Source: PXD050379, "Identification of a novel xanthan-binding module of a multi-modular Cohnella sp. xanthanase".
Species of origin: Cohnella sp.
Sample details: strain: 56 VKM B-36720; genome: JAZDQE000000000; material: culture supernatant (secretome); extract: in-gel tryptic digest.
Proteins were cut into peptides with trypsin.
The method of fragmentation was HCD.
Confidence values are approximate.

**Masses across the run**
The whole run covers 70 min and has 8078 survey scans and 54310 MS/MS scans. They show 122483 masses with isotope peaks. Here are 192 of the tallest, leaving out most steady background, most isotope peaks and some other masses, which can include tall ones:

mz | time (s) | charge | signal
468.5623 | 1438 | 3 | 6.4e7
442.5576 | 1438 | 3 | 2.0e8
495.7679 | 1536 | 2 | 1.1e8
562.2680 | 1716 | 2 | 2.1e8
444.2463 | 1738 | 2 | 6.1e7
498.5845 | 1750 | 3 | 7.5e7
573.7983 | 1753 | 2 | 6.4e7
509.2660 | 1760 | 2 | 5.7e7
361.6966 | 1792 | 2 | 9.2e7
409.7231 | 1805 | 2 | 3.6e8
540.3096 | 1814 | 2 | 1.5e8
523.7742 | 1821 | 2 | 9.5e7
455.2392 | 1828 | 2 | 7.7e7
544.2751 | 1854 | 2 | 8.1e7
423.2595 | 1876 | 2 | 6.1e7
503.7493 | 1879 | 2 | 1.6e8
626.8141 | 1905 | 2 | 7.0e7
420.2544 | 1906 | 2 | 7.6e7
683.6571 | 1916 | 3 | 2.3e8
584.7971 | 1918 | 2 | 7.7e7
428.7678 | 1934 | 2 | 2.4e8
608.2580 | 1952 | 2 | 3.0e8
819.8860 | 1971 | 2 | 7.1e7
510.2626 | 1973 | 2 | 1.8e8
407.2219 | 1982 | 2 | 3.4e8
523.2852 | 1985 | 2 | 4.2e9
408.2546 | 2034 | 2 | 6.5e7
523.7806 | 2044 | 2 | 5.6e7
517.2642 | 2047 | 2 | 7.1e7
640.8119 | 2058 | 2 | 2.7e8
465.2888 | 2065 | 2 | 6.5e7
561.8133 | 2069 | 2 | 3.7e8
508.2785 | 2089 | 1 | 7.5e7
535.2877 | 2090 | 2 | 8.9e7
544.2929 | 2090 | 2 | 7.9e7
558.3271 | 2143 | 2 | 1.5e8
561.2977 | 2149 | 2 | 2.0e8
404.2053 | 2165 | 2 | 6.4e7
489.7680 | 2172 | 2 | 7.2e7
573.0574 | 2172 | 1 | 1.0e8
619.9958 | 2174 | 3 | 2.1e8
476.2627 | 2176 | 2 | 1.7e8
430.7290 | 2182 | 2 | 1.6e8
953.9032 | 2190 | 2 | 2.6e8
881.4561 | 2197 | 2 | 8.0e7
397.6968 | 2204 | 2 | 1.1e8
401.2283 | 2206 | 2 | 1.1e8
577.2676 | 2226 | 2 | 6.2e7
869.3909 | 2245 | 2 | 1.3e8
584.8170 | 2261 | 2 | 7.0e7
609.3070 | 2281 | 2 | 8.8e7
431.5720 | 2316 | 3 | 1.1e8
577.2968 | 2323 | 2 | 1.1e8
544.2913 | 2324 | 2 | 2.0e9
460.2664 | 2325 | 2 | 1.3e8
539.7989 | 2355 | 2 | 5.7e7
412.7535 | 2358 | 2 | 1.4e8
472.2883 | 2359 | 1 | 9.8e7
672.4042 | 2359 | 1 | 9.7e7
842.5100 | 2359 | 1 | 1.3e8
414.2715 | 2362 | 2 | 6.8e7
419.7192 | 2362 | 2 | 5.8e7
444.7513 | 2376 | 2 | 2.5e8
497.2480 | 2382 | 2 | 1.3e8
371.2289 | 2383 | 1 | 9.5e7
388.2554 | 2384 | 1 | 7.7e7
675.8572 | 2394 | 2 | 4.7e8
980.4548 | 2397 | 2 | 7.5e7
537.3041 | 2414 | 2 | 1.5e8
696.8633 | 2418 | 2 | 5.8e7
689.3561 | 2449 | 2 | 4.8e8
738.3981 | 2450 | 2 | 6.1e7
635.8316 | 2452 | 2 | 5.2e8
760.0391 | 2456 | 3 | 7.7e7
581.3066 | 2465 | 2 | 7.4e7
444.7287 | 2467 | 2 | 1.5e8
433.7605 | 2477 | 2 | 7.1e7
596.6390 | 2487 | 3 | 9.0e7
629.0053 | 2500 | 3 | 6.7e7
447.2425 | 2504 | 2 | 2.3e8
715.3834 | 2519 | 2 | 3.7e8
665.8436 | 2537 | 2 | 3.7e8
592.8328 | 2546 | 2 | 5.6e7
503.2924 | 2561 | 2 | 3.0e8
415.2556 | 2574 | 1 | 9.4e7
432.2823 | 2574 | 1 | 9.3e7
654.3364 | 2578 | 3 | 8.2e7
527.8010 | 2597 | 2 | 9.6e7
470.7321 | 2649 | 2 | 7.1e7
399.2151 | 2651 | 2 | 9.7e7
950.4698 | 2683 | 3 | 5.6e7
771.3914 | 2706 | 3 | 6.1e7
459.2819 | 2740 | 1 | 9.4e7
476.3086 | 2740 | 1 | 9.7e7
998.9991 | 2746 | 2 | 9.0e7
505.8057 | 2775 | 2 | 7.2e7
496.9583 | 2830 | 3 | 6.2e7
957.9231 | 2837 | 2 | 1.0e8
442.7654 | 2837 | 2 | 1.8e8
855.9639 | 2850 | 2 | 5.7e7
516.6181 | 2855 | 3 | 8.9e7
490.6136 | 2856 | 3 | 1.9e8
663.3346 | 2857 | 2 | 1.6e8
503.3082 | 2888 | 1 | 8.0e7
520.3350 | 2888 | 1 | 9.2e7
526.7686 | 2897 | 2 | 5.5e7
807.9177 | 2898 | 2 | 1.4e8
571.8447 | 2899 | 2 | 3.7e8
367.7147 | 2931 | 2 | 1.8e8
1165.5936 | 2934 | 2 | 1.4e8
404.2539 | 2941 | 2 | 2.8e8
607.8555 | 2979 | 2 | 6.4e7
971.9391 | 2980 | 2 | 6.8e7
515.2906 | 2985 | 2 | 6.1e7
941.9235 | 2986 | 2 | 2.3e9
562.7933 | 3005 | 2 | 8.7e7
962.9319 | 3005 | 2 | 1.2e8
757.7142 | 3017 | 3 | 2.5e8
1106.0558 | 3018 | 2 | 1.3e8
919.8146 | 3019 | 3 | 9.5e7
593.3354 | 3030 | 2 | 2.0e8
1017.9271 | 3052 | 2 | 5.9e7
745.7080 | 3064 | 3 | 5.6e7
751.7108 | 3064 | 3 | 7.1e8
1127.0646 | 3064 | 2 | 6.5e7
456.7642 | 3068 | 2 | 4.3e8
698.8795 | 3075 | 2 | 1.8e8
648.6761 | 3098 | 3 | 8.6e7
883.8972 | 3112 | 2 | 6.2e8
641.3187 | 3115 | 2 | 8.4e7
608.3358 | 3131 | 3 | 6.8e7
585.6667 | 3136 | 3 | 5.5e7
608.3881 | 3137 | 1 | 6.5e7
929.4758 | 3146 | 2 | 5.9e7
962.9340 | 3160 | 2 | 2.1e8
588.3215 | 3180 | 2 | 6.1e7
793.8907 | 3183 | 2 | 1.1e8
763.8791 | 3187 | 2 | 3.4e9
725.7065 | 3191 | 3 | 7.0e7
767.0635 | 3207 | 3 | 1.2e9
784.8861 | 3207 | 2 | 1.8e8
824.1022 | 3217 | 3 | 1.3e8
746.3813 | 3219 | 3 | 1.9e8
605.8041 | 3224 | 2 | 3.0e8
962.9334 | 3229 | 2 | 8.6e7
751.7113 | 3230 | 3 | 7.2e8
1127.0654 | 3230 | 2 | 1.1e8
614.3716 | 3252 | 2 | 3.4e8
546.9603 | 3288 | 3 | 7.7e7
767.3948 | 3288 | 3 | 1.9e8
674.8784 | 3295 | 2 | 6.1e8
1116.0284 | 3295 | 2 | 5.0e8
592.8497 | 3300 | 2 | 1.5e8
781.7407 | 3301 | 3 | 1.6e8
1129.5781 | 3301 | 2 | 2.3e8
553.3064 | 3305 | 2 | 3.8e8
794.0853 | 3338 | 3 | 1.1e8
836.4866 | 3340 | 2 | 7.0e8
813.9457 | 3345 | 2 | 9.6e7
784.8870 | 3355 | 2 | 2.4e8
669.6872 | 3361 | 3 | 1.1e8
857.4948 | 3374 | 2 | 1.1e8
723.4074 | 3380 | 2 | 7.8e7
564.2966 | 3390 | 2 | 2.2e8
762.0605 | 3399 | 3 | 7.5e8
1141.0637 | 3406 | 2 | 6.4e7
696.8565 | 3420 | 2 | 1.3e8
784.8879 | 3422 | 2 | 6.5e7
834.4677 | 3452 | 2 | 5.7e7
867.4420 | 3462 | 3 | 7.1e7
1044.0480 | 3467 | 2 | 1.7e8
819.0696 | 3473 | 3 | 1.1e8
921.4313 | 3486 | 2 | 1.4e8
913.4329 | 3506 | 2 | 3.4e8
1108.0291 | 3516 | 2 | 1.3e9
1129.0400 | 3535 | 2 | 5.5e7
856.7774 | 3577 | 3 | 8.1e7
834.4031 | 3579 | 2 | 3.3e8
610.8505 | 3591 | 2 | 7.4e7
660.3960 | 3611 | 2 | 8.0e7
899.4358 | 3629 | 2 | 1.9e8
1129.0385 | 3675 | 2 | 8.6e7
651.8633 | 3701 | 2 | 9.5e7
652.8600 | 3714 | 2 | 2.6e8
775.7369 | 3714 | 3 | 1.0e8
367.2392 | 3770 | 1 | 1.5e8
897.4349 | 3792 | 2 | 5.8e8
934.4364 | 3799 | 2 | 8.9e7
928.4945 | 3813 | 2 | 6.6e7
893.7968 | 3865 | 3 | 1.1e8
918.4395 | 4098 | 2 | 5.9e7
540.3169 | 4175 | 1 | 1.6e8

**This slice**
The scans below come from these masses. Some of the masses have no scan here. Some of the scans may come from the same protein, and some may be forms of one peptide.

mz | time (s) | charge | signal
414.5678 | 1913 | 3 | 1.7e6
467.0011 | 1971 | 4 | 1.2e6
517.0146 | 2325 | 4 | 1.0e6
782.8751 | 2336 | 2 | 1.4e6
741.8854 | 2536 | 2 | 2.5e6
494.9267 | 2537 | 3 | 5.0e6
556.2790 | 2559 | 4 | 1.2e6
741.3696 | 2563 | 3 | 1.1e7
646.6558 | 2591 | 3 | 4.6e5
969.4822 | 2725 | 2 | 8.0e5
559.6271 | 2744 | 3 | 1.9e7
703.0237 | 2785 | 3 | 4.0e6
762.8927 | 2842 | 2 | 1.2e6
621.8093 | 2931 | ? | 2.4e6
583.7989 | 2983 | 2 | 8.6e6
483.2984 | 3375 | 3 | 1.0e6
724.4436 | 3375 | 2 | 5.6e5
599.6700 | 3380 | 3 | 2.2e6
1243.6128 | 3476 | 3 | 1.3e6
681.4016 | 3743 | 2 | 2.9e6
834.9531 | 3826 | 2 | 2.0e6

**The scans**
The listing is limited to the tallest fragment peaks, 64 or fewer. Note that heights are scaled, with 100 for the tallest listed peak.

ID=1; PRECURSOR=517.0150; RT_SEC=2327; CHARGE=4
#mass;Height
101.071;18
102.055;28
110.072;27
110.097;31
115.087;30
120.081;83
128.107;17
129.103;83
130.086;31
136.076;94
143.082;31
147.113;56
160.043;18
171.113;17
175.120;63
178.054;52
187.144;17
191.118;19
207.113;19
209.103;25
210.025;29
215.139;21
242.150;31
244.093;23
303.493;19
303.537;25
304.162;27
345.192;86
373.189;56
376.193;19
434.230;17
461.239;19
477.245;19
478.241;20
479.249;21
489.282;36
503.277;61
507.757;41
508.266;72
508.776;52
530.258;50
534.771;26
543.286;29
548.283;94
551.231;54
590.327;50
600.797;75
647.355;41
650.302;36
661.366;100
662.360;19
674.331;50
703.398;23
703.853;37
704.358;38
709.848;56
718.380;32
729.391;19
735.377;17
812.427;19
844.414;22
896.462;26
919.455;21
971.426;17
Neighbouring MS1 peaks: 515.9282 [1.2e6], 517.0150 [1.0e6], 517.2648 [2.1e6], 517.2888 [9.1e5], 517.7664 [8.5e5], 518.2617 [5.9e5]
Best hit: KYGGAAVAFDQIDKAPEER
Assignment confidence: near certain, 99%
Protein: Elongation factor Tu (tuf, A0ABT6T976, Cohnella hashimotonis)
Fragment annotation:
imm Q	101.071
imm E	102.055
imm F	120.081
imm Y	136.076
y1	175.120
AAV internal	242.150
y2	304.162
b5	477.245
y8++	479.249
y4	530.258
y9-NH3++	534.771
y9++	543.286
b6	548.283
y10++	600.797
b7	647.355
y11++	674.331
y12++	709.848
b8	718.380
y6	729.391
y7	844.414

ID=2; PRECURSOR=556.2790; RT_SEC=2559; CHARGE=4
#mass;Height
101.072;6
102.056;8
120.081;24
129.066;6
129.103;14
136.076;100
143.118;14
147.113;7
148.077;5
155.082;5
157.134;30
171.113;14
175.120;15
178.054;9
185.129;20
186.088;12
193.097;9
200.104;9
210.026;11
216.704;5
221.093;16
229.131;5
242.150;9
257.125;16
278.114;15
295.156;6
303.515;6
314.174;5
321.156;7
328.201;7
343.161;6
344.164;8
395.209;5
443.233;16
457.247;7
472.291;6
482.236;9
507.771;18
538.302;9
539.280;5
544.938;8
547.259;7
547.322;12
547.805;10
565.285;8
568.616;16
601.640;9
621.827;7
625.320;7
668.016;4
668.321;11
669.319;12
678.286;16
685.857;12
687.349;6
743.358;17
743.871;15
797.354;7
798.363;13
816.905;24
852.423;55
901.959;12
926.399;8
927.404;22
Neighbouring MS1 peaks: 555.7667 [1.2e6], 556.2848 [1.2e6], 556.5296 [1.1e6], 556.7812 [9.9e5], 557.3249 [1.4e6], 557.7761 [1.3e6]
Best hit: YGGAAVAFDQIDKAPEERER
Assignment confidence: near certain, 99%
Protein: Elongation factor Tu (tuf, A0ABT6T976, Cohnella hashimotonis)
Fragment annotation:
imm Q	101.072
imm E	102.056
imm F	120.081
GA internal	129.066
imm Y	136.076
AV-CO internal	143.118
AV internal	171.113
y1	175.120
GGA internal	186.088
a2	193.097
GAA internal	200.104
b2	221.093
QI internal	242.150
GGAA internal	257.125
b3	278.114
y4++	295.156
y3-NH3	443.233
y8++	507.771
y13+++	544.938
y9++	565.285
y14+++	568.616
y15+++	601.640
y10++	621.827
y16+++	625.320
y11++	685.857
b15-H2O++	743.871
y13++	816.905
y14++	852.423
y15++	901.959

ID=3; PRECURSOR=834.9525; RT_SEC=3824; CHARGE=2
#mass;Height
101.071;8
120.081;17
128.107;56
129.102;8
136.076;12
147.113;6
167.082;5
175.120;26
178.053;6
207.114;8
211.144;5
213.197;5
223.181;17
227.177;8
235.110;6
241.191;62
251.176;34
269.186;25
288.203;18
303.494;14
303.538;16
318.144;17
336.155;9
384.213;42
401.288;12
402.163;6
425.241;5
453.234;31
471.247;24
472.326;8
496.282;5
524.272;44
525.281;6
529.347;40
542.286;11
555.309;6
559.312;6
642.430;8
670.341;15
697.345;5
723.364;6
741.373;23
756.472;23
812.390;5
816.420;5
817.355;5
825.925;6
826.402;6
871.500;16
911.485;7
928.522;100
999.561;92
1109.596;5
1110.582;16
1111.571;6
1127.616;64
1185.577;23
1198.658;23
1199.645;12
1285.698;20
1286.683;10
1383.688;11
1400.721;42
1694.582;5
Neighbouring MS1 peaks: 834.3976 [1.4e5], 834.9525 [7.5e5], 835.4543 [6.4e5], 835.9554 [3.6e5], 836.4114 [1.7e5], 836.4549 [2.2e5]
Best hit: LLDQ[Deamidated]AQAGDNIGALLR
Assignment confidence: near certain, 98%
Protein: a variant or close relative of Elongation factor Tu (tuf, A0ABT6T976, Cohnella hashimotonis)
Fragment annotation:
imm Q	101.071
y1	175.120
b2	227.177
y2	288.203
y3	401.288
b4-H2O	453.234
b4	471.247
y4	472.326
b5-H2O	524.272
y5	529.347
b5	542.286
y11-H2O++	555.309
y6	642.430
b6	670.341
b7-H2O	723.364
b7	741.373
y7	756.472
y8	871.500
y9	928.522
y10	999.561
y11-NH3	1110.582
y11	1127.616
y12	1198.658

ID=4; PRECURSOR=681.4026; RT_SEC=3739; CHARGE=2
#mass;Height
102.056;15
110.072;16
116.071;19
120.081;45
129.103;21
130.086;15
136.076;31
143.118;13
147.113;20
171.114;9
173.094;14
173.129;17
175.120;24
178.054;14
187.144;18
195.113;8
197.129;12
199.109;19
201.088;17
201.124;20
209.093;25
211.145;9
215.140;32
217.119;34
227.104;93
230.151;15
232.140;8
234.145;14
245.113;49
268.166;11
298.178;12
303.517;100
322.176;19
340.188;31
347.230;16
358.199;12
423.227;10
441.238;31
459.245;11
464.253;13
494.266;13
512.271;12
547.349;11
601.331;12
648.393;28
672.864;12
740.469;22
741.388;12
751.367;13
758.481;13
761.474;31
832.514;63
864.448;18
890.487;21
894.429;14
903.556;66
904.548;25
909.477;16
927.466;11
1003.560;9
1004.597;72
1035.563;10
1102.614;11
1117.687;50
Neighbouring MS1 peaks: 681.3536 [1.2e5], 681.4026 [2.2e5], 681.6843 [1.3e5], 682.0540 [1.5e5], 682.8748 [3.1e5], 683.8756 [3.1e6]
Best hit: [Acetyl]-TTLTAAITTVLSK
Assignment confidence: likely, 80%
Other candidates: something else, long shot, 20%
Protein: Elongation factor Tu (tuf, A0ABT6T976, Cohnella hashimotonis), if the peptide is right
Fragment annotation:
a1	116.071
y1-H2O	129.103
y1-NH3	130.086
y1	147.113
TA internal	173.094
TV-CO internal	173.129
TL-CO internal	187.144
TL-H2O internal	197.129
TV internal	201.124
TL internal	215.140
a2	217.119
b2-H2O	227.104
y2	234.145
b2	245.113
b3-H2O	340.188
y3	347.230
b3	358.199
b4-H2O	441.238
b4	459.245
b5-H2O	512.271
y5	547.349
b6	601.331
y6	648.393
y7	761.474
y8	832.514
y9	903.556
y10	1004.597
y11	1117.687

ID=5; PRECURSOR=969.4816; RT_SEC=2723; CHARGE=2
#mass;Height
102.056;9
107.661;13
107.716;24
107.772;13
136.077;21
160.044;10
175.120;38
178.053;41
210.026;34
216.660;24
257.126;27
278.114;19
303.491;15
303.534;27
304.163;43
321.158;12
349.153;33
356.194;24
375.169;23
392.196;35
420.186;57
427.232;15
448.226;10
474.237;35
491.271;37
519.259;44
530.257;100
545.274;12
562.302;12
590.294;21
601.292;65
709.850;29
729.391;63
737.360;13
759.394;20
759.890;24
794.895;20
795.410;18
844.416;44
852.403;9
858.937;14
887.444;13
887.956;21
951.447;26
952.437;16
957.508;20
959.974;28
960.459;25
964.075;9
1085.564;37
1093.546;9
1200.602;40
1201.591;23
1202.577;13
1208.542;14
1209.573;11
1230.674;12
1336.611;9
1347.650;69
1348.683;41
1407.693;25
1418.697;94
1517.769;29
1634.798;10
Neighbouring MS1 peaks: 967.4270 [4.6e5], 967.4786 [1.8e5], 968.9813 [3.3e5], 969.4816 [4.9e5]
Best hit: YGGAAVAFDQIDKAPEER as its M+1 isotope
Assignment confidence: near certain, 99%
Protein: Elongation factor Tu (tuf, A0ABT6T976, Cohnella hashimotonis)
Fragment annotation:
imm E	102.056
imm Y	136.077
y1	175.120
GGAA internal	257.126
b3	278.114
y2	304.163
a4	321.158
b4	349.153
a5	392.196
b5	420.186
b6	519.259
y4	530.257
a7	562.302
b7	590.294
y5	601.292
y12++	709.850
y6	729.391
b8	737.360
y13++	759.394
y13++ isotope	759.890
y14++	794.895
y7	844.416
b9	852.403
y16++	858.937
y17++	887.444
y8	957.508
precursor-H2O++	959.974
precursor-NH3++	960.459
y9	1085.564
b11	1093.546
y10	1200.602
b12	1208.542
y11	1347.650
b14	1407.693
y12	1418.697
y13	1517.769

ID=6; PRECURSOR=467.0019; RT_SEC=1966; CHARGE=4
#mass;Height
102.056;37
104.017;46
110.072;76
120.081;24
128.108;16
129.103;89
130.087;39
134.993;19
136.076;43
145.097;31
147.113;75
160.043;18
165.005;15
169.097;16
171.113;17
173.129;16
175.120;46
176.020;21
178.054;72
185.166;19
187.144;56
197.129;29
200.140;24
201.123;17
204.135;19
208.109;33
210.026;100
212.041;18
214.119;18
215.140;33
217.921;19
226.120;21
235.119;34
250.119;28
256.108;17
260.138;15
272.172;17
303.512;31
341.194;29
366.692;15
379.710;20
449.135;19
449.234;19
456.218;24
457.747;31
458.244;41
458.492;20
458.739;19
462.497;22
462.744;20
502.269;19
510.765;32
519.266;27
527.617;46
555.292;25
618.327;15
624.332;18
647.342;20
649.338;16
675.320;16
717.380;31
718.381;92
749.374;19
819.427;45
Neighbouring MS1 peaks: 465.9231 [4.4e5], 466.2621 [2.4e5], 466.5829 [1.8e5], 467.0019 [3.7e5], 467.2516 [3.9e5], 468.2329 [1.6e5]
Best hit: [Acetyl]-NKPHVNIGTIGHVDHGK
Assignment confidence: likely, 75%
Other candidates: something else, long shot, 25%
Protein: Elongation factor Tu (tuf, A0ABT6T976, Cohnella hashimotonis), if the peptide is right
Fragment annotation:
imm H	110.072
y1-H2O	129.103
y1-NH3	130.087
y1	147.113
y2	204.135
b4++	260.138
y3	341.194
b6++	366.692
y4	456.218
precursor-H2O++++	462.497
precursor-NH3++++	462.744
b9++	502.269
y10++	510.765
b4	519.266
y15+++	527.617
y5	555.292
b5	618.327
y12++	624.332
b12-NH3++	647.342
y6-NH3	675.320
y7	749.374

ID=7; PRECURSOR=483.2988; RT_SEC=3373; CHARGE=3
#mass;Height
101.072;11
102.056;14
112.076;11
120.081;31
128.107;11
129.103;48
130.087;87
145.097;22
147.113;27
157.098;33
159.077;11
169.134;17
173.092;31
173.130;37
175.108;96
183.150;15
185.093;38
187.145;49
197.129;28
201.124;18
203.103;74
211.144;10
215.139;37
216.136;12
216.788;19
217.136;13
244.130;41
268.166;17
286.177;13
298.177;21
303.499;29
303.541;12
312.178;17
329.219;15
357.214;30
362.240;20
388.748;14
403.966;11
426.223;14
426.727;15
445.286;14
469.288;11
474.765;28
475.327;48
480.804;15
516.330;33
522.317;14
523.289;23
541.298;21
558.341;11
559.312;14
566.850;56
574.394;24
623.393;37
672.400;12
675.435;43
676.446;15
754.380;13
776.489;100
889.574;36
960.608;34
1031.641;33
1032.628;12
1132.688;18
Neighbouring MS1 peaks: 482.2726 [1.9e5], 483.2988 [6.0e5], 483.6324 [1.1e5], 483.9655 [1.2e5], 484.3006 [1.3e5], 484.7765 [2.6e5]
Best hit: TTLTAAITTVLSKK
Assignment confidence: near certain, 99%
Protein: Elongation factor Tu (tuf, A0ABT6T976, Cohnella hashimotonis)
Fragment annotation:
y1-H2O	129.103
y1-NH3	130.087
TA-CO internal	145.097
y1	147.113
TA internal	173.092
TV-CO internal	173.130
a2	175.108
b2-H2O	185.093
TL-CO internal	187.145
TL-H2O internal	197.129
TV internal	201.124
b2	203.103
TL internal	215.139
SK internal	216.136
TAA internal	244.130
LTA-H2O internal	268.166
LTA internal	286.177
b3-H2O	298.177
y6-H2O++	329.219
LTAA internal	357.214
y3	362.240
y7++	388.748
y8++	445.286
y4	475.327
y9++	480.804
y10++	516.330
b6-H2O	541.298
y11-NH3++	558.341
b6	559.312
y11++	566.850
y5	574.394
y12++	623.393
b7	672.400
y6	675.435
y7	776.489
y8	889.574
y9	960.608
y10	1031.641
y11	1132.688

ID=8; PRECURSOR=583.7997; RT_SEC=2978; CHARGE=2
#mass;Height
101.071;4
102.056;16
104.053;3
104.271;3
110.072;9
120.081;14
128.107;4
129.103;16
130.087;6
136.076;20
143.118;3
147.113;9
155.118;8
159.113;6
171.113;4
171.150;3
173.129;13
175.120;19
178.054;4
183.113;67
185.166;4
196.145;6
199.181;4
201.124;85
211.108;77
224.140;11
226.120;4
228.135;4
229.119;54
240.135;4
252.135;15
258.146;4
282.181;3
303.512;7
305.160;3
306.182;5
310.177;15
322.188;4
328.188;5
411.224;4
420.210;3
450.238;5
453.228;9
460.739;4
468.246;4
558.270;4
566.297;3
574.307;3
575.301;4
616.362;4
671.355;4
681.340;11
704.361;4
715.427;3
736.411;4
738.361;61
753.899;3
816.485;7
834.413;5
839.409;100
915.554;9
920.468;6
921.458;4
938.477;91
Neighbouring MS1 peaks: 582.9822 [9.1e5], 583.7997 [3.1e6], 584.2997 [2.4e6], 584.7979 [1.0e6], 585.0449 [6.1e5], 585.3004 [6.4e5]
Best hit: [Formyl]-TVVTGVEMFR
Assignment confidence: toss-up, 55%
Other candidates: something else, toss-up, 45%
Protein: a variant or close relative of Elongation factor Tu (tuf, A0ABT6T976, Cohnella hashimotonis), if the peptide is right
Fragment annotation:
a1	102.056
imm M	104.053
imm F	120.081
y1	175.120
a2	201.124
b2-H2O	211.108
b2	229.119
VTG-H2O internal	240.135
VTG internal	258.146
y2-NH3	305.160
b3-H2O	310.177
y2	322.188
b3	328.188
b4-H2O	411.224
y7++	420.210
y3	453.228
y8-H2O++	460.739
b5-H2O	468.246
y5	681.340
y6	738.361
y7	839.409
y8-H2O	920.468
y8-NH3	921.458
y8	938.477

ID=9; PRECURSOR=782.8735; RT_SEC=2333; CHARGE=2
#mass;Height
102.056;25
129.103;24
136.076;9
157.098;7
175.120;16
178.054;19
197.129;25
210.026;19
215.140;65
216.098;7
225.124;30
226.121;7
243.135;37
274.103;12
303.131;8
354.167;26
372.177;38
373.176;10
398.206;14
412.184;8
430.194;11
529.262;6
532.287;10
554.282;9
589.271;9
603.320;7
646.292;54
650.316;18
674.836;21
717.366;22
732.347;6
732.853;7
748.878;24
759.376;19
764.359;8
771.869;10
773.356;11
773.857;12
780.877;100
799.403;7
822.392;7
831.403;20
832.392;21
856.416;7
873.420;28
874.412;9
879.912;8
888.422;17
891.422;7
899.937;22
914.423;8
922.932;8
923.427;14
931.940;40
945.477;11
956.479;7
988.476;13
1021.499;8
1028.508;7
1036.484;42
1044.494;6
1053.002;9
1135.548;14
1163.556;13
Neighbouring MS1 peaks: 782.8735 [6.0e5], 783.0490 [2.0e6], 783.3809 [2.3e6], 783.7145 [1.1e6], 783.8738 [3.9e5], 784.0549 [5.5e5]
Best hit: GVSGEVYNIGGNNER
Assignment confidence: near certain, 99%
Protein: dTDP-glucose 4,6-dehydratase (rfbB, A0ABT6TTV1, Cohnella hashimotonis)
Fragment annotation:
imm E	102.056
a2	129.103
imm Y	136.076
b2	157.098
y1	175.120
b3-H2O	226.121
SGE internal	274.103
VSGE internal	373.176
b5-H2O	412.184
b5	430.194
b6	529.262
y5	589.271
y6	646.292
y7	759.376
y8	873.420
y9	1036.484
y10	1135.548

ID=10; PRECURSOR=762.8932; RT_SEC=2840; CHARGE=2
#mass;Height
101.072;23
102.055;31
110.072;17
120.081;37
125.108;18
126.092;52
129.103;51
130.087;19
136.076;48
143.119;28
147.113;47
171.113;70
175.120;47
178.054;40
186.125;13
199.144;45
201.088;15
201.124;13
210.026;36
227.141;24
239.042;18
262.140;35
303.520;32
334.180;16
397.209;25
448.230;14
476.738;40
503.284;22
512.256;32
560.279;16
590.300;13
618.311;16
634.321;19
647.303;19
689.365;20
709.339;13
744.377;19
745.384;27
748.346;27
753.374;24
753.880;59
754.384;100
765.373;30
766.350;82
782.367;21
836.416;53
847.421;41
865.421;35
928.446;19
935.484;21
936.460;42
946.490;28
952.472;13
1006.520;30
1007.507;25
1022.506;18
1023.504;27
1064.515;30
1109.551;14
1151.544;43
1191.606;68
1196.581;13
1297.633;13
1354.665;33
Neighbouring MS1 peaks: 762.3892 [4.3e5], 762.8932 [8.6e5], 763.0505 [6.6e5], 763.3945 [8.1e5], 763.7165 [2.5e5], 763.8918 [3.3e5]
Best hit: [Acetyl]-KYGGAAVAFDQIDK
Assignment confidence: very likely, 90%
Protein: Elongation factor Tu (tuf, A0ABT6T976, Cohnella hashimotonis)
Fragment annotation:
imm Q	101.072
imm F	120.081
y1-H2O	129.103
y1-NH3	130.087
imm Y	136.076
a1	143.119
y1	147.113
b1	171.113
y2	262.140
b2	334.180
y4	503.284
b6	590.300
y5	618.311
b7	689.365
y6-NH3	748.346
precursor-H2O++	753.880
precursor-NH3++	754.384
y6	765.373
y7	836.416
y8	935.484
y9	1006.520
b10	1022.506
y12	1191.606
y13	1354.665

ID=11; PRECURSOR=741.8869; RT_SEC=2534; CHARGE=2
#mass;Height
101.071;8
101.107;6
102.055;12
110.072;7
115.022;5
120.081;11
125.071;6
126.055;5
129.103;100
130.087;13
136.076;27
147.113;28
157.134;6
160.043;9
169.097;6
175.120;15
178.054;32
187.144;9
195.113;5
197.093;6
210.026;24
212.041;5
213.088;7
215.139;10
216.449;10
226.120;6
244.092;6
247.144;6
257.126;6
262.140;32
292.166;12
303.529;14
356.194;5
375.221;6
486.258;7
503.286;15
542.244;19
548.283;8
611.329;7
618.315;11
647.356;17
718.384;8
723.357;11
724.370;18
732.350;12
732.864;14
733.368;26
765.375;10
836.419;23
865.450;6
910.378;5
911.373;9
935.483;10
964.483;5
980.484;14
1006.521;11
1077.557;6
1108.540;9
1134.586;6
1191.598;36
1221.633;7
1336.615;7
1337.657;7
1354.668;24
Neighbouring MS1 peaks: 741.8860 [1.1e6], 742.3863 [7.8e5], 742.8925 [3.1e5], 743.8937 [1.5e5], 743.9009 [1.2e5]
Against scan 10, this peptide measures about 42.01 Da lighter. Recurring here: scan 10's y4, y5, y6, y7, y8, y9, y12 and y13. Moved by the same mass: scan 10's b2 to 292.166, b6 to 548.283, b7 to 647.356, b10 to 980.484.
Best hit: KYGGAAVAFDQIDK
Assignment confidence: near certain, 99%
Protein: Elongation factor Tu (tuf, A0ABT6T976, Cohnella hashimotonis)
Fragment annotation:
imm Q	101.071
a1	101.107
imm F	120.081
y1-H2O	129.103
y1-NH3	130.087
imm Y	136.076
y1	147.113
DQ internal	244.092
GGAA internal	257.126
y2	262.140
b2	292.166
y3	375.221
y4-NH3	486.258
y4	503.286
b6	548.283
y5	618.315
b7	647.356
b8	718.384
precursor-NH3++	733.368
y6	765.375
y7	836.419
b9	865.450
y8	935.483
b10	980.484
y9	1006.521
y10	1077.557
b11	1108.540
y11	1134.586
y12	1191.598
b12	1221.633
y13-NH3	1337.657
y13	1354.668

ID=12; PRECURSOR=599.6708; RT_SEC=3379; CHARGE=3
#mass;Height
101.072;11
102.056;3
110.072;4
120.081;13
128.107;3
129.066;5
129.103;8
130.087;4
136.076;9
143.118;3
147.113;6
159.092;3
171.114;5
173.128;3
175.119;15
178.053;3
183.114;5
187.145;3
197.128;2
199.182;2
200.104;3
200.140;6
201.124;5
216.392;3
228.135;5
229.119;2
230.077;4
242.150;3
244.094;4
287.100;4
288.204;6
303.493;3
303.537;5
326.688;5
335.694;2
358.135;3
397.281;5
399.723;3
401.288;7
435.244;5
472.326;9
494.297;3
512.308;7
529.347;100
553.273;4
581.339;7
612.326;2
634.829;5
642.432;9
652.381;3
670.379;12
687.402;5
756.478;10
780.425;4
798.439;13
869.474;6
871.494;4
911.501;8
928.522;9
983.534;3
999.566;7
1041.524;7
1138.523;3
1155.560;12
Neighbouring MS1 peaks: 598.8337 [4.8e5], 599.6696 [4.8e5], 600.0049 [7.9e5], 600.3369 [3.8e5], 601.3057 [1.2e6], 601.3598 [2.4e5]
Relative to scan 3, this peptide measures about 128.10 Da heavier. Shared peaks include scan 3's y3, y4, y5, y6, y7, y8, y9 and y10. Moved by the same mass: that scan's b5 to 670.379 (b6 here), b6 to 798.439 (b7 here), b7 to 869.474 (b8 here).
Best hit: KLLDQ[Deamidated]AQAGDNIGALLR
Assignment confidence: very likely, 95%
Protein: a variant or close relative of Elongation factor Tu (tuf, A0ABT6T976, Cohnella hashimotonis)
Fragment annotation:
imm Q	101.072
AG internal	129.066
IG-CO internal	143.118
IG internal	171.114
y1	175.119
AQ internal	200.104
NI-CO internal	200.140
LD-CO internal	201.124
NI internal	228.135
LD internal	229.119
DN internal	230.077
IGA internal	242.150
AGD internal	244.094
GDN internal	287.100
y2	288.204
b6-H2O++	326.688
b6++	335.694
AGDN internal	358.135
b7++	399.723
y3	401.288
b8++	435.244
y4	472.326
y5	529.347
b12++	634.829
y6	642.432
b6	670.379
y7	756.478
b7-H2O	780.425
b7	798.439
b8	869.474
y8	871.494
y9-NH3	911.501
y9	928.522
y10	999.566
b10	1041.524
b11	1155.560

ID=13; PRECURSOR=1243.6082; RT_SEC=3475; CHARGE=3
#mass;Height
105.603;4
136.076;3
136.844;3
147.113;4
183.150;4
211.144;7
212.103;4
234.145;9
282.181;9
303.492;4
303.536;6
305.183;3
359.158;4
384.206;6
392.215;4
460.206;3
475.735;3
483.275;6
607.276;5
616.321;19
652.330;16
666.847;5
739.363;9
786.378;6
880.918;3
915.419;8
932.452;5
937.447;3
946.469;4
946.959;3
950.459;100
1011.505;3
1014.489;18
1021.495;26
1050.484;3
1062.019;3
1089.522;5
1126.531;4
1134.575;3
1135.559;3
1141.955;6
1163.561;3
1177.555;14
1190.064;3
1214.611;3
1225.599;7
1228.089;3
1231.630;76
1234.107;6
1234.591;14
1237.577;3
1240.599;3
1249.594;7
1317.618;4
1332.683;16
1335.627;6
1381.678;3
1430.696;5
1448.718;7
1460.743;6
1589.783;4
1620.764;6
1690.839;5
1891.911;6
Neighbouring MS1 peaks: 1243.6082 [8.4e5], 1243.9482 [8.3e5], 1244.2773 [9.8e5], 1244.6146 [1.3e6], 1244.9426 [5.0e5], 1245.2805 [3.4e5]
Best hit: unidentified

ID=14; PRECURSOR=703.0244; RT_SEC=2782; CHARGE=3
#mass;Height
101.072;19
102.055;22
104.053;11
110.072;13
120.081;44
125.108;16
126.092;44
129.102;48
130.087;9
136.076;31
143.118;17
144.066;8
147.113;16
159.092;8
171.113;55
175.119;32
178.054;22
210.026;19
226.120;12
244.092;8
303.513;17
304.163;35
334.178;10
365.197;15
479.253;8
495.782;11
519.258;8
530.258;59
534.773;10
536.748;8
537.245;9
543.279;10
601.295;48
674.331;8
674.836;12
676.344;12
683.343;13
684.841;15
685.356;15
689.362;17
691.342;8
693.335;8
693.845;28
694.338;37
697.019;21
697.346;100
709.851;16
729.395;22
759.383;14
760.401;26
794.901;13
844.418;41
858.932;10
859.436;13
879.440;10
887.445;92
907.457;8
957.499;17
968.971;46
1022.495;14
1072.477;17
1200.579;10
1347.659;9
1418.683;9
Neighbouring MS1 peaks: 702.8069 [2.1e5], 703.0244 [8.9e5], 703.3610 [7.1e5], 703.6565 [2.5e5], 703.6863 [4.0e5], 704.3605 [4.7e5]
Compared with scan 1, this peptide measures about 42.02 Da heavier. The peaks in common include that scan's y2, y4, y6, y7, y8++, y9++, y11++ and y12++. Moved by the same mass: scan 1's b5 to 519.258, b7 to 689.362, b8 to 760.401.
Best hit: [Acetyl]-KYGGAAVAFDQIDKAPEER
Assignment confidence: very likely, 90%
Protein: Elongation factor Tu (tuf, A0ABT6T976, Cohnella hashimotonis)
Fragment annotation:
imm Q	101.072
imm E	102.055
imm F	120.081
imm Y	136.076
a1	143.118
b1	171.113
y1	175.119
DQ internal	244.092
y2	304.163
b2	334.178
y6++	365.197
y8++	479.253
b5	519.258
y4	530.258
y9-NH3++	534.773
y9++	543.279
y5	601.295
y11++	674.331
y11++ isotope	674.836
b7	689.362
precursor-H2O+++	697.019
precursor-NH3+++	697.346
y12++	709.851
y6	729.395
y13++	759.383
b8	760.401
y14++	794.901
y7	844.418
y16++	858.932
y16++ isotope	859.436
y17++	887.445
b9	907.457
y8	957.499
y18++	968.971
b10	1022.495
y10	1200.579
y11	1347.659
y12	1418.683

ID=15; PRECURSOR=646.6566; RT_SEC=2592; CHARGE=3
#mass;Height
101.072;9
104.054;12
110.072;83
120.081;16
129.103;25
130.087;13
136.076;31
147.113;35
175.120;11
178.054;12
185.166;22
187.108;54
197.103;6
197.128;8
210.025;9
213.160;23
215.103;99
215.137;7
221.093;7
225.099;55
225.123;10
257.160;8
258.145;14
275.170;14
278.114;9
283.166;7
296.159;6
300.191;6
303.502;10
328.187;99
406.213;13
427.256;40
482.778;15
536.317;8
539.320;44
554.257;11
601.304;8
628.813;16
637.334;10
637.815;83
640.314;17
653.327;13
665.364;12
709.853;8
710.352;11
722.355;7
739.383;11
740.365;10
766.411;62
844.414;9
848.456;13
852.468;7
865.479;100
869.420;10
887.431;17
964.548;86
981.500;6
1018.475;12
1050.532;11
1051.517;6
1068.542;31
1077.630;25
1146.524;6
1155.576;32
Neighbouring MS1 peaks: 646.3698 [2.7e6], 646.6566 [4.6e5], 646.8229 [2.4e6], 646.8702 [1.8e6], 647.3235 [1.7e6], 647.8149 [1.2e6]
Best hit: YGGAAVAFDQIDKAPEER as its M+1 isotope
Assignment confidence: likely, 65%
Other candidates: something else, long shot, 35%
Protein: Elongation factor Tu (tuf, A0ABT6T976, Cohnella hashimotonis), if the peptide is right
Fragment annotation:
imm Q	101.072
imm F	120.081
imm Y	136.076
y1	175.120
b2	221.093
b3	278.114
y5	601.304
precursor-H2O+++	640.314
y12++	709.853
y12++ isotope	710.352
y7	844.414
y17++	887.431
y9-NH3	1068.542

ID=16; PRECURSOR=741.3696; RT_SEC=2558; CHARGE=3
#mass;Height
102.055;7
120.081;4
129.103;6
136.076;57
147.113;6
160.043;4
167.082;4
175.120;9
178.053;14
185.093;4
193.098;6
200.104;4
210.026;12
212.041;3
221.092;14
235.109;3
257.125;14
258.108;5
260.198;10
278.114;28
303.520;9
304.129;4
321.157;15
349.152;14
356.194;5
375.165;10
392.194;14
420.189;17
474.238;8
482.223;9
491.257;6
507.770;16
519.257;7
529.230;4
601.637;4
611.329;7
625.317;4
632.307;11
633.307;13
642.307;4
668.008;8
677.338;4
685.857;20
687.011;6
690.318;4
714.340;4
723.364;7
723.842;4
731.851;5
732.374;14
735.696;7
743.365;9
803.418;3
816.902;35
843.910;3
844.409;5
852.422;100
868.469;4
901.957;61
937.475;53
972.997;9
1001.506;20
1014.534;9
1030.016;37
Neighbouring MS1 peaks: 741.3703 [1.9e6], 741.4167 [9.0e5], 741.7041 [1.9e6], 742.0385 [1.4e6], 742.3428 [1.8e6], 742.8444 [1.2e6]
The same neutral mass as scan 2, at another charge and at about the same time. Recurring here: scan 2's b2, b3, y1, y8++, y11++, y13++, y14++ and y15++.
Best hit: YGGAAVAFDQIDKAPEERER
Assignment confidence: near certain, 99%
Protein: Elongation factor Tu (tuf, A0ABT6T976, Cohnella hashimotonis)
Fragment annotation:
imm E	102.055
imm F	120.081
imm Y	136.076
y1	175.120
a2	193.098
GAA internal	200.104
b2	221.092
GGAA internal	257.125
b3	278.114
a4	321.157
b4	349.152
a5	392.194
b5	420.189
y8++	507.770
b6	519.257
y18+++	668.008
y11-NH3++	677.338
y11++	685.857
y19+++	687.011
precursor-NH3+++	735.696
y12++	743.365
y13++	816.902
y14-NH3++	843.910
y14-NH3++ isotope	844.409
y14++	852.422
y15++	901.957
y16++	937.475
y17++	972.997
y18++	1001.506
y8	1014.534
y19++	1030.016

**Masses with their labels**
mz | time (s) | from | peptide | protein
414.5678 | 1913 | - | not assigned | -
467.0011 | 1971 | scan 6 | [Acetyl]-NKPHVNIGTIGHVDHGK (uncertain) | tuf, if the peptide is right
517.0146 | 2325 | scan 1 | KYGGAAVAFDQIDKAPEER | tuf
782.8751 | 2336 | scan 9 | GVSGEVYNIGGNNER | rfbB
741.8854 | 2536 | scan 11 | KYGGAAVAFDQIDK | tuf
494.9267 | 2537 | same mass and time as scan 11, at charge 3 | KYGGAAVAFDQIDK | tuf
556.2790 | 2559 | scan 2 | YGGAAVAFDQIDKAPEERER | tuf
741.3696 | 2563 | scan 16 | YGGAAVAFDQIDKAPEERER | tuf
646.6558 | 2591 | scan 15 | YGGAAVAFDQIDKAPEER as its M+1 isotope (uncertain) | tuf, if the peptide is right
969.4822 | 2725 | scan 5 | YGGAAVAFDQIDKAPEER as its M+1 isotope | tuf
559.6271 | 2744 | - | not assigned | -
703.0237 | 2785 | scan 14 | [Acetyl]-KYGGAAVAFDQIDKAPEER | tuf
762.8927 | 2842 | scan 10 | [Acetyl]-KYGGAAVAFDQIDK | tuf
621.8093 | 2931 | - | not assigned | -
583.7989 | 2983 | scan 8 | [Formyl]-TVVTGVEMFR (uncertain) | a variant or close relative of tuf, if the peptide is right
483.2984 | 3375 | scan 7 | TTLTAAITTVLSKK | tuf
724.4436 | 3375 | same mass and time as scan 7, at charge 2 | TTLTAAITTVLSKK | tuf
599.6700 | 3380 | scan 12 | KLLDQ[Deamidated]AQAGDNIGALLR | a variant or close relative of tuf
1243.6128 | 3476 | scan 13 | not assigned | -
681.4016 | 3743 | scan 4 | [Acetyl]-TTLTAAITTVLSK (uncertain) | tuf, if the peptide is right
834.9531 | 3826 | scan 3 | LLDQ[Deamidated]AQAGDNIGALLR | a variant or close relative of tuf

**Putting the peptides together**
- Scans 1, 2, 3, 5, 7, 10, 11, 12, 14 and 16: 7 peptides of Elongation factor Tu (tuf, A0ABT6T976, Cohnella hashimotonis) or of its close relatives. Scans 4, 6, 8 and 15 may belong here too.